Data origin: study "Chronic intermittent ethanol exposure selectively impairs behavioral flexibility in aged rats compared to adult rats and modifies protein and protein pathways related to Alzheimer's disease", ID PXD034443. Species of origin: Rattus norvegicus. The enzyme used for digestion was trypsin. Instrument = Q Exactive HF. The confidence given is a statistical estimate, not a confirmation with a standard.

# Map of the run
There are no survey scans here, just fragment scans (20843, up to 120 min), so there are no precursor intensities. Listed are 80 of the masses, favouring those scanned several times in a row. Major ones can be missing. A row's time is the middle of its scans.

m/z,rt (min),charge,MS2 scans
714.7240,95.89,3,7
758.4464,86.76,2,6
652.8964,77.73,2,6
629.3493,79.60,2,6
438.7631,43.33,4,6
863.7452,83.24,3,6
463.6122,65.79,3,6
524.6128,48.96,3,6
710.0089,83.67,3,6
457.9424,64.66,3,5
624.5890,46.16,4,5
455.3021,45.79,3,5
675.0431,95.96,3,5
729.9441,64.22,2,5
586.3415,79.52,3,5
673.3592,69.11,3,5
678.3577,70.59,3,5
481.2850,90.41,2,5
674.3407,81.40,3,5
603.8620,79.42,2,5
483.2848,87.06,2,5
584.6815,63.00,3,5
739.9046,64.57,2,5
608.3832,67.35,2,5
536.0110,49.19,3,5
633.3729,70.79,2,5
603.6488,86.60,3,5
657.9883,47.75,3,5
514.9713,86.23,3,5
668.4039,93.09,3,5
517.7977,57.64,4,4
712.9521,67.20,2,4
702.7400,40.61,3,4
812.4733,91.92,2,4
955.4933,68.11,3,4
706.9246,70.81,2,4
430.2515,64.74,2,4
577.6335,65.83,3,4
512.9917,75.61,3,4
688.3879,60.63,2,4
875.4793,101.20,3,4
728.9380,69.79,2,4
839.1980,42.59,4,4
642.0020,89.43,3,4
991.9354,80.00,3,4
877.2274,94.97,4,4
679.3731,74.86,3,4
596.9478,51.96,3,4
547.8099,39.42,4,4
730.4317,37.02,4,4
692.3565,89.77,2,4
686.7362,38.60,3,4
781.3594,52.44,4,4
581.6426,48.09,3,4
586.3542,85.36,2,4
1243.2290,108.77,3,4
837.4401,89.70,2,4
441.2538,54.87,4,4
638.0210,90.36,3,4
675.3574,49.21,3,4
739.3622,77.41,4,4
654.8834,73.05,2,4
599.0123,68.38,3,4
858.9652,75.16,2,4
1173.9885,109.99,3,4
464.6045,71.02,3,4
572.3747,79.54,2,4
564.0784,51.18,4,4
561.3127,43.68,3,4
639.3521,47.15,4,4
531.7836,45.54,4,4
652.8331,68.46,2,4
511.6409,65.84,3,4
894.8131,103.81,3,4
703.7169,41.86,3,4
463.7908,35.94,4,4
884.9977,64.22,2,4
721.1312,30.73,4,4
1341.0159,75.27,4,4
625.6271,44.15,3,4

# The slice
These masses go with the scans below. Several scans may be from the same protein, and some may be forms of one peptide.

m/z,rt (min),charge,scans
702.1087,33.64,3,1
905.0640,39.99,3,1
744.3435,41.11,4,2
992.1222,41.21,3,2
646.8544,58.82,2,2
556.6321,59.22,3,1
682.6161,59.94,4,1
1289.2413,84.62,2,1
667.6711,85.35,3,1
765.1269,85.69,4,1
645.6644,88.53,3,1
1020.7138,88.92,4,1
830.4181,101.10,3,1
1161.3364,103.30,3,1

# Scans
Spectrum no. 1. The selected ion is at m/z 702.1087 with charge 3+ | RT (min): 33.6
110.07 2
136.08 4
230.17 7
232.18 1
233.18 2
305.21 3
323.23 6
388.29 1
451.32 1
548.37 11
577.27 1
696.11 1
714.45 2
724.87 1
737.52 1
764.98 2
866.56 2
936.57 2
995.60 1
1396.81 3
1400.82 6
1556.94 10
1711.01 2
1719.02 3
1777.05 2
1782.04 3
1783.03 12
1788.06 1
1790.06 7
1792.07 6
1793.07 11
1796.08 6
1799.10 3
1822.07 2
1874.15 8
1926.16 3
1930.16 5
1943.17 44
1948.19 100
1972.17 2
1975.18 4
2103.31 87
Leading candidate: (tmtpro)-K(tmtpro)EEK(tmtpro)EPK(tmtpro) (confidence 0.90)
From: Microtubule-associated protein 1B (Map1b, P15205)
Peaks accounted for: {"305.21": "tag ion", "451.32": "y1", "548.37": "y2", "696.11": "parent-H2O^3+", "714.45": "b4^2+", "737.52": "b1", "866.56": "b2", "995.60": "b3", "1556.94": "b5"}

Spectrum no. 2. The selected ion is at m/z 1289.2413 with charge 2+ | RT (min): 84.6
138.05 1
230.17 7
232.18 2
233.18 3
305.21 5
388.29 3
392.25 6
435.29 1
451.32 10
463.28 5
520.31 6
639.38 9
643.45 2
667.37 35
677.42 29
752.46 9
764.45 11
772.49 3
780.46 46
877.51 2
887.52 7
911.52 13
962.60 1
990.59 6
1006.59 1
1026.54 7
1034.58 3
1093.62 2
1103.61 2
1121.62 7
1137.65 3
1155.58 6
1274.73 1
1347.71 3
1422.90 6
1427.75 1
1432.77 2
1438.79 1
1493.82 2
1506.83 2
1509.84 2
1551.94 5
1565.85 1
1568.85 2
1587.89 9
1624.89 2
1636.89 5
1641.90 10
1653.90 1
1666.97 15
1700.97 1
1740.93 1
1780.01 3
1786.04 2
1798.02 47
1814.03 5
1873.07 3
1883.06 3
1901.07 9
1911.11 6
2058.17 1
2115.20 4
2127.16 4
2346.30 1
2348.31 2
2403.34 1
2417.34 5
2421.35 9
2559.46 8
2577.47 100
Leading candidate: (tmtpro)-SAGFIPIK(tmtpro)EDFSPEK(tmtpro) (confidence 0.99)
From: Microtubule-associated protein 1B (Map1b, P15205)
Peaks accounted for: {"305.21": "tag ion", "392.25": "b1", "435.29": "a2", "451.32": "y1", "463.28": "b2", "520.31": "b3", "639.38": "a4", "643.45": "int. PIK(tmtpro)", "667.37": "b4", "677.42": "y3", "752.46": "a5", "764.45": "y4", "772.49": "int. PIK(tmtpro)E", "780.46": "b5", "877.51": "b6", "887.52": "int. PIK(tmtpro)ED", "911.52": "y5", "962.60": "a7", "990.59": "b7", "1026.54": "y6", "1034.58": "int. PIK(tmtpro)EDF", "1093.62": "y14^2+", "1155.58": "y7", "1422.90": "b8", "1551.94": "b9", "1587.89": "y8", "1666.97": "b10", "1700.97": "y9", "1780.01": "y10-H2O", "1786.04": "a11", "1798.02": "y10", "1814.03": "b11", "1873.07": "a12", "1883.06": "b12-H2O", "1901.07": "b12", "1911.11": "y11", "2058.17": "y12", "2115.20": "y13", "2127.16": "b14", "2577.47": "parent"}

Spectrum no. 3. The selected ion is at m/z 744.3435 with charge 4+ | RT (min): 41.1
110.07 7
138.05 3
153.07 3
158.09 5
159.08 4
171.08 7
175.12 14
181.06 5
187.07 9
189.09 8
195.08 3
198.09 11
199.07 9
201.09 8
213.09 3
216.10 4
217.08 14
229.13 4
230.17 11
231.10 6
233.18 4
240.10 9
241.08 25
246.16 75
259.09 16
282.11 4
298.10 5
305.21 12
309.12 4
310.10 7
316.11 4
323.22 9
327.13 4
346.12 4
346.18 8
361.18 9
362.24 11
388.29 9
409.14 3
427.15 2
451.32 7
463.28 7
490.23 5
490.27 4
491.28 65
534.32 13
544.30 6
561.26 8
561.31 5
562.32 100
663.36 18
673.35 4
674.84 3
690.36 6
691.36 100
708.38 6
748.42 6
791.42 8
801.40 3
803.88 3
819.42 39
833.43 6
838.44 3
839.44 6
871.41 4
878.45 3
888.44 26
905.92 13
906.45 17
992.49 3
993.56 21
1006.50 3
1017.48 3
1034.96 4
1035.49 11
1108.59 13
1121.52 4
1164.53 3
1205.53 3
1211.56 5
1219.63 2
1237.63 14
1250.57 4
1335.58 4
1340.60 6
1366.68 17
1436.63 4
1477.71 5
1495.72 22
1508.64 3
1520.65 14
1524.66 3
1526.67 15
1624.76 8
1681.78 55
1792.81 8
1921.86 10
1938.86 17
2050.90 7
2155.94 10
Leading candidate: (tmtpro)-GEAEQSEEEGEEEEDK(tmtpro)AEDAR (confidence 0.99)
From: Microtubule-associated protein 1B (Map1b, P15205)
Peaks accounted for: {"158.09": "y1-NH3", "159.08": "int. EG-CO", "175.12": "y1", "187.07": "int. EG", "189.09": "int. SE-CO", "198.09": "int. QS-H2O", "199.07": "int. SE-H2O", "201.09": "int. EA", "216.10": "int. QS", "217.08": "int. SE", "229.13": "y2-NH3", "231.10": "int. EE-CO", "241.08": "int. EE-H2O", "246.16": "y2", "259.09": "int. EE", "298.10": "int. EEG-H2O", "305.21": "tag ion", "316.11": "int. EEG", "346.12": "int. SEE", "361.18": "y3", "362.24": "b1", "463.28": "a2", "490.23": "y4", "491.28": "b2", "534.32": "a3", "544.30": "b3-H2O", "561.26": "y5", "562.32": "b3", "663.36": "a4", "673.35": "b4-H2O", "674.84": "y9-H2O^2+", "691.36": "b4", "748.42": "int. EDK(tmtpro)A", "791.42": "a5", "801.40": "b5-H2O", "803.88": "y11-H2O^2+", "819.42": "b5", "878.45": "a6", "888.44": "b6-H2O", "905.92": "y13^2+", "906.45": "b6", "993.56": "y6", "1017.48": "b7-H2O", "1034.96": "y15^2+", "1035.49": "b7", "1108.59": "y7", "1164.53": "b8", "1219.63": "y8-H2O", "1237.63": "y8", "1366.68": "y9", "1477.71": "y10-H2O", "1495.72": "y10", "1624.76": "y11", "1681.78": "y12", "1792.81": "y13-H2O", "1921.86": "y14-H2O", "2050.90": "y15-H2O", "2155.94": "y16"}

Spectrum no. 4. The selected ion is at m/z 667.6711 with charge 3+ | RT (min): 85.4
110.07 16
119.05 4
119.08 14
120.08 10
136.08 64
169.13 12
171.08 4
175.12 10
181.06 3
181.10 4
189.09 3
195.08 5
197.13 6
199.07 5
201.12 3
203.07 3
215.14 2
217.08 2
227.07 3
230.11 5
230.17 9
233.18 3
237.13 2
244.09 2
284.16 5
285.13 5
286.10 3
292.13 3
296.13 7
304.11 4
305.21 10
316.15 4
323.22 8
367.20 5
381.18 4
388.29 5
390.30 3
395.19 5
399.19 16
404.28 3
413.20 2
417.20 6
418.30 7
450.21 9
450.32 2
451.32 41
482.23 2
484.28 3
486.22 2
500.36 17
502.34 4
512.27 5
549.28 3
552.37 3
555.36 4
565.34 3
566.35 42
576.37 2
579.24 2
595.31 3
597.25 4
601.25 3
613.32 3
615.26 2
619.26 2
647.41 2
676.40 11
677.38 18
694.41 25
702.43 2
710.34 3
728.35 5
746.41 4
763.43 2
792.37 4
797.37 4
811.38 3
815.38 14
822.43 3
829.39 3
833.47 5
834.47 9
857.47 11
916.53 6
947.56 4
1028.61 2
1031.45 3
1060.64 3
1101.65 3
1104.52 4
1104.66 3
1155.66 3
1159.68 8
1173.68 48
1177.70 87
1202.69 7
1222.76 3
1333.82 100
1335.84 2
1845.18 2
Leading candidate: ESPVSDLTSDLYQDK(tmtpro) (confidence 0.99)
From: Microtubule-associated protein 1B (Map1b, P15205)
Peaks accounted for: {"136.08": "Y immonium", "189.09": "a2", "199.07": "b2-H2O", "217.08": "b2", "284.16": "int. SPV", "286.10": "int. TSD-H2O", "296.13": "b3-H2O", "304.11": "int. TSD", "305.21": "tag ion", "316.15": "int. SDL", "395.19": "b4-H2O", "399.19": "int. PVSD", "413.20": "b4", "417.20": "int. SDLT", "451.32": "y1", "482.23": "b5-H2O", "512.27": "int. PVSDL", "566.35": "y2", "597.25": "b6-H2O", "613.32": "int. PVSDLT", "615.26": "b6", "676.40": "y3-H2O", "677.38": "y3-NH3", "694.41": "y3", "710.34": "b7-H2O", "728.35": "b7", "811.38": "b8-H2O", "829.39": "b8", "857.47": "y4", "1031.45": "b10"}

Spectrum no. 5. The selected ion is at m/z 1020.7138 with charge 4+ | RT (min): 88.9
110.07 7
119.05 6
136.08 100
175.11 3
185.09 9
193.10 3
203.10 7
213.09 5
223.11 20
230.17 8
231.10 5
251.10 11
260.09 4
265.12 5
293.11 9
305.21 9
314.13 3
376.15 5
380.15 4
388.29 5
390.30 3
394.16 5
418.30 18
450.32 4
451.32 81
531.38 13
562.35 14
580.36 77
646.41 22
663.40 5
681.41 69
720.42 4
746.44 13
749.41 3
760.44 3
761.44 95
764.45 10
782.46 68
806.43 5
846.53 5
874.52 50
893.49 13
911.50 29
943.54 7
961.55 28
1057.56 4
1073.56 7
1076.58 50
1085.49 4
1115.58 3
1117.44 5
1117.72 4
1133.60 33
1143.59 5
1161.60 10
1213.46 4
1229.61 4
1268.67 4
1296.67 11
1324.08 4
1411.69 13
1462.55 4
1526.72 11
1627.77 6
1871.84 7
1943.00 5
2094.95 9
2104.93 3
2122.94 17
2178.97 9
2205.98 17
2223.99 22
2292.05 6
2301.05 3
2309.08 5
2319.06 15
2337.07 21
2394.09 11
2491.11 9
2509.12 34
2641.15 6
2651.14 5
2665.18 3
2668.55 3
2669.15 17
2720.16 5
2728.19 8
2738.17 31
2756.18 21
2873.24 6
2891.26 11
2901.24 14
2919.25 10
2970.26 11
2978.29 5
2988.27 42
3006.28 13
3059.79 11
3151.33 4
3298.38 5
Leading candidate: (tmtpro)-LLDDISN(deam)GYDDTEDGGHTLGDC(cam)SYSYETTEK(tmtpro) (confidence 0.99)
From: Microtubule-associated protein 1B (Map1b, P15205)
Peaks accounted for: {"110.07": "H immonium", "136.08": "Y immonium", "175.11": "int. TT-CO", "185.09": "int. TT-H2O", "203.10": "int. TT", "213.09": "int. TE-H2O", "223.11": "int. SY-CO", "231.10": "int. TE", "251.10": "int. SY", "260.09": "int. SN(deam)G", "265.12": "int. YE-CO", "293.11": "int. YE", "305.21": "tag ion", "380.15": "int. SYE", "390.30": "a1", "418.30": "b1", "451.32": "y1", "531.38": "b2", "562.35": "y2-H2O", "580.36": "y2", "646.41": "b3", "663.40": "y3-H2O", "681.41": "y3", "761.44": "b4", "764.45": "y4-H2O", "782.46": "y4", "846.53": "a5", "874.52": "b5", "893.49": "y5-H2O", "911.50": "y5", "943.54": "b6-H2O", "961.55": "b6", "1076.58": "b7", "1115.58": "b8-H2O", "1133.60": "b8", "1143.59": "y7-H2O", "1161.60": "y7", "1268.67": "a9", "1296.67": "b9", "1411.69": "b10", "1526.72": "b11", "1627.77": "b12", "1871.84": "b14", "2094.95": "y15", "2104.93": "b17-H2O", "2122.94": "b17", "2205.98": "b18-H2O", "2223.99": "b18", "2309.08": "a19", "2319.06": "b19-H2O", "2337.07": "b19", "2394.09": "b20", "2491.11": "b21-H2O", "2509.12": "b21", "2641.15": "a22", "2651.14": "b22-H2O", "2669.15": "b22", "2728.19": "a23", "2738.17": "b23-H2O", "2756.18": "b23", "2891.26": "a24", "2901.24": "b24-H2O", "2919.25": "b24", "2978.29": "a25", "2988.27": "b25-H2O", "3006.28": "b25", "3151.33": "b26-H2O", "3298.38": "b27"}

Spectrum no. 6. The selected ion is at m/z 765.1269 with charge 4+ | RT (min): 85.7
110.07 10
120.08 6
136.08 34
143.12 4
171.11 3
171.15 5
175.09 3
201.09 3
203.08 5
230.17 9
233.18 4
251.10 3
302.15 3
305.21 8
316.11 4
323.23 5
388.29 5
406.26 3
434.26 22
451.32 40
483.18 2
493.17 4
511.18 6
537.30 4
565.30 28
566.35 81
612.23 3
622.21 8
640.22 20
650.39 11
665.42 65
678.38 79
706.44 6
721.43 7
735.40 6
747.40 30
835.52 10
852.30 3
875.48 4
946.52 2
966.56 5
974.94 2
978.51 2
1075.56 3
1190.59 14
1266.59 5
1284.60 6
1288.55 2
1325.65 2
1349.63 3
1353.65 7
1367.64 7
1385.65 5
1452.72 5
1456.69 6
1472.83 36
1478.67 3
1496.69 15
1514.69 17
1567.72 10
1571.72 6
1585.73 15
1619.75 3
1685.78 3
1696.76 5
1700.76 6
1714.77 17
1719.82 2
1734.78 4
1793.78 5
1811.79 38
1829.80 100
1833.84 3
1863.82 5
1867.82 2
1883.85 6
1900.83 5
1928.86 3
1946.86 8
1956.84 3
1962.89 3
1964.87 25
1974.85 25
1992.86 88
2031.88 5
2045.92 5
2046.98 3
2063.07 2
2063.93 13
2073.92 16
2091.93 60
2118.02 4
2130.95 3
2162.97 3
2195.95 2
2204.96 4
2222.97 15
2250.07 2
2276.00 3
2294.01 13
Leading candidate: EEDHEPDK(tmtpro)TEAEDYVMAVVDK(tmtpro) (confidence 0.99)
From: Microtubule-associated protein 1B (Map1b, P15205)
Peaks accounted for: {"110.07": "H immonium", "136.08": "Y immonium", "143.12": "int. AV-CO", "171.11": "int. AV", "175.09": "int. MA-CO", "201.09": "int. EA", "203.08": "int. MA", "302.15": "int. VMA", "305.21": "tag ion", "316.11": "int. AED", "451.32": "y1", "483.18": "a4", "493.17": "b4-H2O", "511.18": "b4", "566.35": "y2", "612.23": "a5", "622.21": "b5-H2O", "640.22": "b5", "665.42": "y3", "835.52": "y5", "852.30": "b7", "875.48": "int. PDK(tmtpro)TE", "946.52": "int. PDK(tmtpro)TEA", "966.56": "y6", "1266.59": "b8-H2O", "1284.60": "b8", "1367.64": "b9-H2O", "1385.65": "b9", "1496.69": "b10-H2O", "1514.69": "b10", "1567.72": "b11-H2O", "1585.73": "b11", "1696.76": "b12-H2O", "1714.77": "b12", "1811.79": "b13-H2O", "1829.80": "b13", "1964.87": "a14", "1974.85": "b14-H2O", "1992.86": "b14", "2063.93": "a15", "2073.92": "b15-H2O", "2091.93": "b15", "2204.96": "b16-H2O", "2222.97": "b16", "2276.00": "b17-H2O", "2294.01": "b17"}

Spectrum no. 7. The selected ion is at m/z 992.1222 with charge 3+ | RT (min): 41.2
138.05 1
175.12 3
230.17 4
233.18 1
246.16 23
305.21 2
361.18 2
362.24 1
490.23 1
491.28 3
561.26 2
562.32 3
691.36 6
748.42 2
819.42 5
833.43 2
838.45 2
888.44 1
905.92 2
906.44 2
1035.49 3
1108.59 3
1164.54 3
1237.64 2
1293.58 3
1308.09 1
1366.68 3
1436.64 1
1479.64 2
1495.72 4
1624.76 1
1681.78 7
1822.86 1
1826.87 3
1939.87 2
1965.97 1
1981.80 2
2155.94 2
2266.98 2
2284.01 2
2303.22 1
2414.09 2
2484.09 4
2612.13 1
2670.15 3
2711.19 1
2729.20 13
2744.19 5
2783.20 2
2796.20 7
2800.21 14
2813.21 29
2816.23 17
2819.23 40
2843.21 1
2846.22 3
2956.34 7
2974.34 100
The same neutral mass as scan 3, at another charge and at about the same time. Recurring here: scan 3's y7, y8, y9, y10, y11, y12, y13^2+ and y16.
Leading candidate: (tmtpro)-GEAEQSEEEGEEEEDK(tmtpro)AEDAR (confidence 0.99)
From: Microtubule-associated protein 1B (Map1b, P15205)
Peaks accounted for: {"175.12": "y1", "246.16": "y2", "305.21": "tag ion", "361.18": "y3", "362.24": "b1", "490.23": "y4", "491.28": "b2", "561.26": "y5", "562.32": "b3", "691.36": "b4", "748.42": "int. EDK(tmtpro)A", "819.42": "b5", "888.44": "b6-H2O", "905.92": "y13^2+", "906.44": "b6", "1035.49": "b7", "1108.59": "y7", "1164.54": "b8", "1237.64": "y8", "1293.58": "b9", "1366.68": "y9", "1479.64": "b11", "1495.72": "y10", "1624.76": "y11", "1681.78": "y12", "1939.87": "y14", "1981.80": "b15", "2155.94": "y16", "2266.98": "y17-NH3", "2284.01": "y17", "2414.09": "b16", "2484.09": "y19", "2711.19": "b19-H2O", "2729.20": "b19", "2783.20": "b20-NH3", "2974.34": "parent"}

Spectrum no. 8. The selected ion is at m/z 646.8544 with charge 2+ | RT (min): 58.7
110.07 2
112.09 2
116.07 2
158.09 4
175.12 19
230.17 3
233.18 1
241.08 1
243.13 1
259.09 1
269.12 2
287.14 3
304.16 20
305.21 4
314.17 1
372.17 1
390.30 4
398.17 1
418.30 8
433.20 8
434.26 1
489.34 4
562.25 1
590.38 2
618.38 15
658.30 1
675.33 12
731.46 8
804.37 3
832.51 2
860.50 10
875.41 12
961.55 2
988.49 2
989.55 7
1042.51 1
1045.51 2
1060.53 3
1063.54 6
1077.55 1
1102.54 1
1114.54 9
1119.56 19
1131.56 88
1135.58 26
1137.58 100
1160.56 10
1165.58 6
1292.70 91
Leading candidate: (tmtpro)-IAELEEER (confidence 0.99)
From: Microtubule-associated protein 1B (Map1b, P15205)
Peaks accounted for: {"112.09": "R-NH3 immonium", "158.09": "y1-NH3", "175.12": "y1", "287.14": "y2-NH3", "304.16": "y2", "305.21": "tag ion", "314.17": "int. AEL", "372.17": "int. ELE", "390.30": "a1", "418.30": "b1", "433.20": "y3", "489.34": "b2", "562.25": "y4", "590.38": "a3", "618.38": "b3", "658.30": "y5-NH3", "675.33": "y5", "731.46": "b4", "804.37": "y6", "832.51": "a5", "860.50": "b5", "875.41": "y7", "961.55": "a6", "989.55": "b6", "1292.70": "parent"}

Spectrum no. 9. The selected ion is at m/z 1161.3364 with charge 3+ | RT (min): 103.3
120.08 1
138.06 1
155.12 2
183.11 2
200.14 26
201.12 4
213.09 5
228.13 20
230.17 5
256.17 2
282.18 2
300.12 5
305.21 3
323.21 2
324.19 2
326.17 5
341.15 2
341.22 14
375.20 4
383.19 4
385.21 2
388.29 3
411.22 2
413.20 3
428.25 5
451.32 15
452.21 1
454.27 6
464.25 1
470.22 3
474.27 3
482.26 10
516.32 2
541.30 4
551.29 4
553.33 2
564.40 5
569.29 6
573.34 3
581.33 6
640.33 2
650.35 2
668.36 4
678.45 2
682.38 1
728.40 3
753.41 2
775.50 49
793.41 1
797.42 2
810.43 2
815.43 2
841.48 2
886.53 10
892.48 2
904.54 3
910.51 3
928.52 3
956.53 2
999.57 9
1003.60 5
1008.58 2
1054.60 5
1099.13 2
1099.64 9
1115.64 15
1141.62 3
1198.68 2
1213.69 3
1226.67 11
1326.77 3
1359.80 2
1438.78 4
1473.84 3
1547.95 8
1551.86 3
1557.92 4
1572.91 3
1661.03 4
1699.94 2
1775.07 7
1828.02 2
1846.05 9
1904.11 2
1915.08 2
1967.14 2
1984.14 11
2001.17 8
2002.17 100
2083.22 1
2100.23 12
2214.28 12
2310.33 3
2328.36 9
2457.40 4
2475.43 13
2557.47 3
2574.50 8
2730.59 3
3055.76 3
Leading candidate: NLISPDLGVVFLNVPENLK(tmtpro)NPEPNIK(tmtpro) (confidence 0.99)
From: Microtubule-associated protein 1B (Map1b, P15205)
Peaks accounted for: {"120.08": "F immonium", "183.11": "int. IS-H2O", "200.14": "a2", "201.12": "int. IS", "213.09": "int. PD", "228.13": "b2", "256.17": "int. GVV", "300.12": "int. SPD", "305.21": "tag ion", "323.21": "b3-H2O", "324.19": "b3-NH3", "326.17": "int. PDL", "341.15": "int. PEN", "341.22": "b3", "375.20": "int. FLN", "383.19": "int. PDLG", "385.21": "int. DLGV", "411.22": "b4-NH3", "413.20": "int. ISPD", "428.25": "b4", "451.32": "y1", "474.27": "int. VFLN", "482.26": "int. PDLGV", "551.29": "int. PEPNI", "564.40": "y2", "581.33": "int. PDLGVV", "640.33": "b6", "678.45": "y3", "753.41": "b7", "775.50": "y4", "793.41": "b8-NH3", "810.43": "b8", "886.53": "y5-H2O", "892.48": "b9-NH3", "904.54": "y5", "1008.58": "b10", "1099.13": "y14-NH3^2+", "1115.64": "y7", "1547.95": "y8", "1661.03": "y9", "1775.07": "y10", "1904.11": "y11", "1984.14": "y12-NH3", "2001.17": "y12", "2083.22": "y13-NH3", "2100.23": "y13", "2214.28": "y14", "2310.33": "y15-NH3", "2457.40": "y16-NH3"}

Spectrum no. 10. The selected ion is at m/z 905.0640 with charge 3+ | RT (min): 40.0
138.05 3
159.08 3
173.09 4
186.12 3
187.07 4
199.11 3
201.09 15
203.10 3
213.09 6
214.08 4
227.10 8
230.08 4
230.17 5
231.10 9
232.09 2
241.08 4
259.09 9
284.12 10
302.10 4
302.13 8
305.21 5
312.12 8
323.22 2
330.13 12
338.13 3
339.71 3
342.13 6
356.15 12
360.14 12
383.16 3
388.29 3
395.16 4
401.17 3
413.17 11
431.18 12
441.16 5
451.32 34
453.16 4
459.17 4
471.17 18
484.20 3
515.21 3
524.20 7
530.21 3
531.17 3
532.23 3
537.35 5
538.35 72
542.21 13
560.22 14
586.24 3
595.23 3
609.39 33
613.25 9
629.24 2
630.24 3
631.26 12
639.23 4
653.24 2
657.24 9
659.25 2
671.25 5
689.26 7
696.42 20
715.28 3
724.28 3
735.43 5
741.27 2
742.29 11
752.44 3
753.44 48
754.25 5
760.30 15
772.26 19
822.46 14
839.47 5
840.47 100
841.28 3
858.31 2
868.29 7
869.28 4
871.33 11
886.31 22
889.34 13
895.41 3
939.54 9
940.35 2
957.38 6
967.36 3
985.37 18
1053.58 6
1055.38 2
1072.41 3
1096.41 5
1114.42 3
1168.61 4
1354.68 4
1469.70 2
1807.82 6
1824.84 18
Leading candidate: AETEEAEEPEEDGEDNVSGSASK(tmtpro) (confidence 0.99)
From: Microtubule-associated protein 1B (Map1b, P15205)
Peaks accounted for: {"159.08": "int. SA", "173.09": "a2", "187.07": "int. GE", "199.11": "int. EP-CO", "201.09": "b2", "203.10": "int. ET-CO", "213.09": "int. ET-H2O", "214.08": "int. SGS-H2O", "227.10": "int. EP", "230.08": "int. DN", "231.10": "int. ET", "232.09": "int. SGS", "241.08": "int. EE-H2O", "259.09": "int. EE", "284.12": "b3-H2O", "302.10": "int. EDG", "302.13": "b3", "305.21": "tag ion", "312.12": "int. EEA-H2O", "330.13": "int. EEA", "338.13": "int. EEP-H2O", "339.71": "y4-H2O^2+", "342.13": "int. ETE-H2O", "356.15": "int. EEP", "360.14": "int. ETE", "413.17": "b4-H2O", "431.18": "b4", "451.32": "y1", "459.17": "int. EEAE", "471.17": "int. PEED", "532.23": "a5", "538.35": "y2", "542.21": "b5-H2O", "560.22": "b5", "609.39": "y3", "613.25": "b6-H2O", "631.26": "b6", "657.24": "int. PEEDGE", "696.42": "y4", "735.43": "y5-H2O", "742.29": "b7-H2O", "753.44": "y5", "760.30": "b7", "822.46": "y6-H2O", "840.47": "y6", "871.33": "b8-H2O", "889.34": "b8", "939.54": "y7", "1053.58": "y8", "1168.61": "y9", "1354.68": "y11", "1469.70": "y12", "1807.82": "y15-NH3", "1824.84": "y15"}

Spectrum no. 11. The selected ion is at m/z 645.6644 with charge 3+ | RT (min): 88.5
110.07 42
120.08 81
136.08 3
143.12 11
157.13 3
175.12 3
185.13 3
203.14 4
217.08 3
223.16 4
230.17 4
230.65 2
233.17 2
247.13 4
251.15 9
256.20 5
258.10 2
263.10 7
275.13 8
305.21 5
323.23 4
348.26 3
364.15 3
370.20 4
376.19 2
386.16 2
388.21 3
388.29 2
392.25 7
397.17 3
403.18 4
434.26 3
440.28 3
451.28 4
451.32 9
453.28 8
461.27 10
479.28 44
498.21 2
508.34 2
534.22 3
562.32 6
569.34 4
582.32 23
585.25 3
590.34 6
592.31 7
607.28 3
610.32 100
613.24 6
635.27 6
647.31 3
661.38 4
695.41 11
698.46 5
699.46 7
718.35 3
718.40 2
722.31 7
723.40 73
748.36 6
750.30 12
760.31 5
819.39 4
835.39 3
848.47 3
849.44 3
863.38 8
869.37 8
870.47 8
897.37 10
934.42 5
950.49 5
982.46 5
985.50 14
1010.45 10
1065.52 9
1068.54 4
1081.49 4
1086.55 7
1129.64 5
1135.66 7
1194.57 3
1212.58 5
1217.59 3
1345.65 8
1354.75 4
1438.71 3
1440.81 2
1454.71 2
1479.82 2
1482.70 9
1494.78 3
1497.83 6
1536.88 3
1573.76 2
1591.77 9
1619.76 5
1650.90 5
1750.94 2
Leading candidate: (tmtpro)-SSMLFDTMQHHLAL (confidence 0.99)
From: Microtubule-associated protein 1B (Map1b, P15205)
Peaks accounted for: {"110.07": "H immonium", "120.08": "F immonium", "185.13": "y2-H2O", "203.14": "y2", "217.08": "int. DT", "223.16": "int. HL-CO", "247.13": "int. HH-CO", "251.15": "int. HL", "263.10": "int. FD", "275.13": "int. HH", "305.21": "tag ion", "364.15": "int. FDT", "376.19": "int. LFD", "388.21": "int. HHL", "392.25": "b1", "397.17": "int. MQH", "403.18": "int. QHH", "451.28": "a2", "453.28": "y4", "461.27": "b2-H2O", "479.28": "b2", "498.21": "int. TMQH", "534.22": "int. MQHH", "582.32": "a3", "590.34": "y5", "592.31": "b3-H2O", "610.32": "b3", "695.41": "a4", "718.40": "y6", "723.40": "b4", "849.44": "y7", "870.47": "b5", "950.49": "y8", "985.50": "b6", "1065.52": "y9", "1068.54": "b7-H2O", "1086.55": "b7", "1194.57": "y10-H2O", "1212.58": "y10", "1217.59": "b8", "1345.65": "b9", "1454.71": "a10", "1482.70": "b10", "1591.77": "a11", "1619.76": "b11"}

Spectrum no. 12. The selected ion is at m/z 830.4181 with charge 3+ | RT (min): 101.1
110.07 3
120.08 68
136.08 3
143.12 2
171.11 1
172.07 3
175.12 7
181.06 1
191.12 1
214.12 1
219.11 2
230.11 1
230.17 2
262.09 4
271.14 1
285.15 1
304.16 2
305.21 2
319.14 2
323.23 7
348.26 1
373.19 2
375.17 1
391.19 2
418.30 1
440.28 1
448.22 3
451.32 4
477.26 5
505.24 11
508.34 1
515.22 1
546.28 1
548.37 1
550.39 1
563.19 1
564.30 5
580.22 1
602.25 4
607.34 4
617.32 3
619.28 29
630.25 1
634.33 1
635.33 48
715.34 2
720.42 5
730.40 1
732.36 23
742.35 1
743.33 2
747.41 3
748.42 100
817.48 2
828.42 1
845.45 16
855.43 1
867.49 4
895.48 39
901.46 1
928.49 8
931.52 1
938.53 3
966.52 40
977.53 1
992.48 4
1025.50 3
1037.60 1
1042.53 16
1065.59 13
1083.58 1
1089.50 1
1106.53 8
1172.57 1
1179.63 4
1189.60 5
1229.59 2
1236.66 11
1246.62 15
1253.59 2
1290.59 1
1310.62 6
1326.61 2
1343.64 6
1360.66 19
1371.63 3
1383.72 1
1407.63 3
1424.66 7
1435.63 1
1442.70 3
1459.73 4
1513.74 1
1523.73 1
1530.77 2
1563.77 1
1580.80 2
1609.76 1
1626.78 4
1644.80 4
Leading candidate: (tmtpro)-GDSALFAVNGFNM(ox)LINGGSER (confidence 0.99)
From: Microtubule-associated protein 1B (Map1b, P15205)
Peaks accounted for: {"120.08": "F immonium", "143.12": "int. AV-CO", "171.11": "int. AV", "172.07": "int. NG", "175.12": "y1", "191.12": "int. FA-CO", "214.12": "int. VN", "219.11": "int. FA", "262.09": "int. NM(ox)", "271.14": "int. VNG", "285.15": "int. AVN", "304.16": "y2", "305.21": "tag ion", "319.14": "int. NGF", "373.19": "y3-H2O", "375.17": "int. NM(ox)L", "391.19": "y3", "448.22": "y4", "477.26": "b2", "505.24": "y5", "546.28": "b3-H2O", "564.30": "b3", "602.25": "y6-NH3", "607.34": "a4", "617.32": "b4-H2O", "619.28": "y6", "635.33": "b4", "715.34": "y7-NH3", "720.42": "a5", "730.40": "b5-H2O", "732.36": "y7", "748.42": "b5", "828.42": "y8-NH3", "845.45": "y8", "867.49": "a6", "895.48": "b6", "928.49": "y9-CH4SO", "938.53": "a7", "966.52": "b7", "992.48": "y9", "1037.60": "a8", "1042.53": "y10-CH4SO", "1065.59": "b8", "1089.50": "y10-NH3", "1106.53": "y10", "1179.63": "b9", "1189.60": "y11-CH4SO", "1236.66": "b10", "1246.62": "y12-CH4SO", "1253.59": "y11", "1310.62": "y12", "1360.66": "y13-CH4SO", "1383.72": "b11", "1407.63": "y13-NH3", "1424.66": "y13", "1459.73": "y14-CH4SO", "1523.73": "y14", "1530.77": "y15-CH4SO", "1580.80": "b13-CH4SO", "1626.78": "b13-H2O", "1644.80": "b13"}

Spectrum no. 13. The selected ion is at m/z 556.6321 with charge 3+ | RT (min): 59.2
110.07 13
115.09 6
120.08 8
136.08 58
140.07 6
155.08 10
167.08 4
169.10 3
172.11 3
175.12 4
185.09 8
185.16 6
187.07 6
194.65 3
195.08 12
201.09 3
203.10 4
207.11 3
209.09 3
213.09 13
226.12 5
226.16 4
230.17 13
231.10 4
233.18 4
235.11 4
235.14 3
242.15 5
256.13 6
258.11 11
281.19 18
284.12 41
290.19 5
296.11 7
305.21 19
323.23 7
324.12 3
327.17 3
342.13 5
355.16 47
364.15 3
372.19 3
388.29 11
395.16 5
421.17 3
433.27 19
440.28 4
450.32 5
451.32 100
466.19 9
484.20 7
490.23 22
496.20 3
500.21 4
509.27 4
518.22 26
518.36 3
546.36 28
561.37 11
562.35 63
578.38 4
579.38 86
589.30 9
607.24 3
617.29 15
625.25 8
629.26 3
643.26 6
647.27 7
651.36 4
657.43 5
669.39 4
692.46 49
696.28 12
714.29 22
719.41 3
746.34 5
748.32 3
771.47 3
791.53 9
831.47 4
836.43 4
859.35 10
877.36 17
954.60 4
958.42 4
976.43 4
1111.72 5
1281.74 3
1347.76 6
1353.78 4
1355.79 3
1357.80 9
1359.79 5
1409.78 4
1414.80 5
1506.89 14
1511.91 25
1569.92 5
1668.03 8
Leading candidate: ETEPGEAYVIQK(tmtpro) (confidence 0.99)
From: Microtubule-associated protein 1B (Map1b, P15205)
Peaks accounted for: {"136.08": "Y immonium", "155.08": "int. PG", "187.07": "int. GE", "201.09": "int. EA", "203.10": "a2", "207.11": "int. AY-CO", "213.09": "b2-H2O", "226.16": "y1^2+", "231.10": "b2", "235.11": "int. AY", "242.15": "int. IQ", "258.11": "int. GEA", "284.12": "int. EPG", "290.19": "y2^2+", "305.21": "tag ion", "342.13": "b3-H2O", "355.16": "int. PGEA", "364.15": "int. EAY", "421.17": "int. GEAY", "451.32": "y1", "496.20": "b5-H2O", "518.22": "int. PGEAY", "561.37": "y2-H2O", "562.35": "y2-NH3", "579.38": "y2", "617.29": "int. PGEAYV", "625.25": "b6-H2O", "643.26": "b6", "692.46": "y3", "696.28": "b7-H2O", "714.29": "b7", "719.41": "y10^2+", "791.53": "y4", "859.35": "b8-H2O", "877.36": "b8", "954.60": "y5", "958.42": "b9-H2O", "976.43": "b9"}

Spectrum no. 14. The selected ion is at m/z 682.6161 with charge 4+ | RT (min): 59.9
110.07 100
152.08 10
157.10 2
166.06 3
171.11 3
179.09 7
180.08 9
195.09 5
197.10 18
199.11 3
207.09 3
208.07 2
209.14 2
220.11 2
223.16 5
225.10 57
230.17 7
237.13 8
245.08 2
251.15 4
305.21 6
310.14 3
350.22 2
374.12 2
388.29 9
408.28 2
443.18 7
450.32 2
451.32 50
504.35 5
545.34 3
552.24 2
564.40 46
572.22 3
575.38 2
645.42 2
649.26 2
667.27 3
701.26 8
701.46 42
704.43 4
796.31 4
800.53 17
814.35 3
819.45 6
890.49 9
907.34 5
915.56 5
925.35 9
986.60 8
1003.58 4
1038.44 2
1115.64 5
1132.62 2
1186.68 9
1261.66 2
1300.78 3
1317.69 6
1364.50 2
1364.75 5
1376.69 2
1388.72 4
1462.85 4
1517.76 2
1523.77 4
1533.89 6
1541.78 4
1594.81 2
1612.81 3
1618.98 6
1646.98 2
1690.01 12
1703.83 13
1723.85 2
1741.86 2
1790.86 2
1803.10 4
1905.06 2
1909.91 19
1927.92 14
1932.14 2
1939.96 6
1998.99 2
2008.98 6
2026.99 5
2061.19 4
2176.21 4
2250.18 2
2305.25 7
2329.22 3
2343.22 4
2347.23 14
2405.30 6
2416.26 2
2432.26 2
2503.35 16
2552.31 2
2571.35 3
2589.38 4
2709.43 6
Leading candidate: HSPTEDEEIAK(tmtpro)AEADVHIK(tmtpro) (confidence 0.99)
From: Microtubule-associated protein 1B (Map1b, P15205)
Peaks accounted for: {"110.07": "H immonium", "171.11": "int. PT-CO", "197.10": "a2", "199.11": "int. PT", "207.09": "b2-H2O", "209.14": "int. VH-CO", "223.16": "int. HI-CO", "225.10": "b2", "237.13": "int. VH", "245.08": "int. ED", "251.15": "int. HI", "305.21": "tag ion", "350.22": "int. VHI", "374.12": "int. EDE", "443.18": "int. PTED", "451.32": "y1", "504.35": "int. AK(tmtpro)", "552.24": "b5", "564.40": "y2", "572.22": "int. PTEDE", "575.38": "int. AK(tmtpro)A", "649.26": "b6-H2O", "667.27": "b6", "701.26": "int. PTEDEE", "701.46": "y3", "704.43": "int. AK(tmtpro)AE", "796.31": "b7", "800.53": "y4", "907.34": "b8-H2O", "915.56": "y5", "925.35": "b8", "986.60": "y6", "1038.44": "b9", "1115.64": "y7", "1186.68": "y8", "1523.77": "b11-H2O", "1541.78": "b11", "1594.81": "b12-H2O", "1612.81": "b12", "1618.98": "y9", "1690.01": "y10", "1723.85": "b13-H2O", "1741.86": "b13", "1803.10": "y11", "1909.91": "b15-H2O", "1927.92": "b15", "1932.14": "y12", "1998.99": "a16", "2008.98": "b16-H2O", "2026.99": "b16", "2061.19": "y13", "2176.21": "y14", "2305.25": "y15", "2503.35": "y17"}

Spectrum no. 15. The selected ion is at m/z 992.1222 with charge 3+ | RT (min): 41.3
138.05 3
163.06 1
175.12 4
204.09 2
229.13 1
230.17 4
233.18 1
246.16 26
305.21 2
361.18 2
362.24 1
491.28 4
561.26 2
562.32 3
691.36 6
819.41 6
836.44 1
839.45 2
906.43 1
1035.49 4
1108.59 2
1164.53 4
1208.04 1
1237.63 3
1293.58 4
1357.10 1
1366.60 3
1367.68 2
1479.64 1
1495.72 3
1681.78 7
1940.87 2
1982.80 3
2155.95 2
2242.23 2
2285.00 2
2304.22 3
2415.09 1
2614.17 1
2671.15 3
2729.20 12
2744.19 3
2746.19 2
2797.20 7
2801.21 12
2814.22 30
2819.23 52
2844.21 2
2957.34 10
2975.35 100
The same precursor as scan 7 and at about the same time. The peaks in common include that scan's y2, y3, y5, y7, y8, y10, y12 and y16.
Leading candidate: (tmtpro)-GEAEQSEEEGEEEEDK(tmtpro)AEDAR (confidence 0.99)
From: Microtubule-associated protein 1B (Map1b, P15205)
Peaks accounted for: {"175.12": "y1", "229.13": "y2-NH3", "246.16": "y2", "305.21": "tag ion", "361.18": "y3", "362.24": "b1", "491.28": "b2", "561.26": "y5", "562.32": "b3", "691.36": "b4", "819.41": "b5", "1035.49": "b7", "1108.59": "y7", "1164.53": "b8", "1237.63": "y8", "1293.58": "b9", "1479.64": "b11", "1495.72": "y10", "1681.78": "y12", "2155.95": "y16", "2614.17": "b18", "2729.20": "b19"}

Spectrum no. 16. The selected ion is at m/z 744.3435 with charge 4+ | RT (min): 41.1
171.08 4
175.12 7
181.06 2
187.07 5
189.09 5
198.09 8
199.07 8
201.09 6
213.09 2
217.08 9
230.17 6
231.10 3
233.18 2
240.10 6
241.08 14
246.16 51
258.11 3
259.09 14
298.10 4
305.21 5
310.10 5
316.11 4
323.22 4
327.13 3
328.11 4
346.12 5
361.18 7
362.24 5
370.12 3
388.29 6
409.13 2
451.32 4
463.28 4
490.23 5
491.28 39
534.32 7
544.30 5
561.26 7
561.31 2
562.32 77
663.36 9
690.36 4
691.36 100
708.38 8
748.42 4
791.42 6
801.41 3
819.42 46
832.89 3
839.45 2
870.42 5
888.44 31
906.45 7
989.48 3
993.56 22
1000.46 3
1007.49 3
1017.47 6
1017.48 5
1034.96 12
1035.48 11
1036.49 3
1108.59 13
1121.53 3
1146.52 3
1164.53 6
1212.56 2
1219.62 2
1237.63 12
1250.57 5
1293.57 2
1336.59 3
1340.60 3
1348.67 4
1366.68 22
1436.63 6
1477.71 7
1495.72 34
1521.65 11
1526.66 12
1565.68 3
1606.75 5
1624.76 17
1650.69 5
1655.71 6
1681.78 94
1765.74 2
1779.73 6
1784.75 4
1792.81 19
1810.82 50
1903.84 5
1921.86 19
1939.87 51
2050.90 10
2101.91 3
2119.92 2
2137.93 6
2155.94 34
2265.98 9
Same precursor as scan 3 and at about the same time. The peaks in common include scan 3's y7, y8, y9, y10, y11, y12, y15^2+ and y16.
Leading candidate: (tmtpro)-GEAEQSEEEGEEEEDK(tmtpro)AEDAR (confidence 0.99)
From: Microtubule-associated protein 1B (Map1b, P15205)
Peaks accounted for: {"175.12": "y1", "187.07": "int. EG", "189.09": "int. SE-CO", "199.07": "int. SE-H2O", "201.09": "int. EA", "217.08": "int. SE", "231.10": "int. EE-CO", "240.10": "int. EQ-H2O", "241.08": "int. EE-H2O", "246.16": "y2", "258.11": "int. EQ", "259.09": "int. EE", "298.10": "int. EEG-H2O", "305.21": "tag ion", "316.11": "int. EEG", "328.11": "int. SEE-H2O", "346.12": "int. SEE", "361.18": "y3", "362.24": "b1", "463.28": "a2", "490.23": "y4", "491.28": "b2", "534.32": "a3", "544.30": "b3-H2O", "561.26": "y5", "562.32": "b3", "663.36": "a4", "691.36": "b4", "748.42": "int. EDK(tmtpro)A", "791.42": "a5", "801.41": "b5-H2O", "819.42": "b5", "832.89": "y12-NH3^2+", "888.44": "b6-H2O", "906.45": "b6", "993.56": "y6", "1017.48": "b7-H2O", "1034.96": "y15^2+", "1108.59": "y7", "1146.52": "b8-H2O", "1164.53": "b8", "1219.62": "y8-H2O", "1237.63": "y8", "1293.57": "b9", "1348.67": "y9-H2O", "1366.68": "y9", "1477.71": "y10-H2O", "1495.72": "y10", "1606.75": "y11-H2O", "1624.76": "y11", "1681.78": "y12", "1792.81": "y13-H2O", "1810.82": "y13", "1921.86": "y14-H2O", "1939.87": "y14", "2050.90": "y15-H2O", "2137.93": "y16-H2O", "2155.94": "y16", "2265.98": "y17-H2O"}

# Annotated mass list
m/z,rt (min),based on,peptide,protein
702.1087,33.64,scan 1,(tmtpro)-K(tmtpro)EEK(tmtpro)EPK(tmtpro),Map1b
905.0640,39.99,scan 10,AETEEAEEPEEDGEDNVSGSASK(tmtpro),Map1b
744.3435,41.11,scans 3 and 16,(tmtpro)-GEAEQSEEEGEEEEDK(tmtpro)AEDAR,Map1b
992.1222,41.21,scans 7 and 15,(tmtpro)-GEAEQSEEEGEEEEDK(tmtpro)AEDAR,Map1b
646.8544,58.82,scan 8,(tmtpro)-IAELEEER,Map1b
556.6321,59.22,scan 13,ETEPGEAYVIQK(tmtpro),Map1b
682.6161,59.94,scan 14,HSPTEDEEIAK(tmtpro)AEADVHIK(tmtpro),Map1b
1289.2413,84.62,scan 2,(tmtpro)-SAGFIPIK(tmtpro)EDFSPEK(tmtpro),Map1b
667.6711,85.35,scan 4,ESPVSDLTSDLYQDK(tmtpro),Map1b
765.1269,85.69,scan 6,EEDHEPDK(tmtpro)TEAEDYVMAVVDK(tmtpro),Map1b
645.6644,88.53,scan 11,(tmtpro)-SSMLFDTMQHHLAL,Map1b
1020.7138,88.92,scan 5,(tmtpro)-LLDDISN(deam)GYDDTEDGGHTLGDC(cam)SYSYETTEK(tmtpro),Map1b
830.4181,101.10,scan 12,(tmtpro)-GDSALFAVNGFNM(ox)LINGGSER,Map1b
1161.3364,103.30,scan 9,NLISPDLGVVFLNVPENLK(tmtpro)NPEPNIK(tmtpro),Map1b

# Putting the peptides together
- Scans 1, 2, 3, 4, 5, 6, 7, 8, 9, 10, 11, 12, 13, 14, 15 and 16: 13 peptides of Microtubule-associated protein 1B (Map1b, P15205). These scans cover residues 270-290, 328-335, 348-373, 721-727, 862-873, 939-980, 1004-1045, 1435-1449, 1454-1468, 1827-1840 and 1976-2006 of its 2461 residues.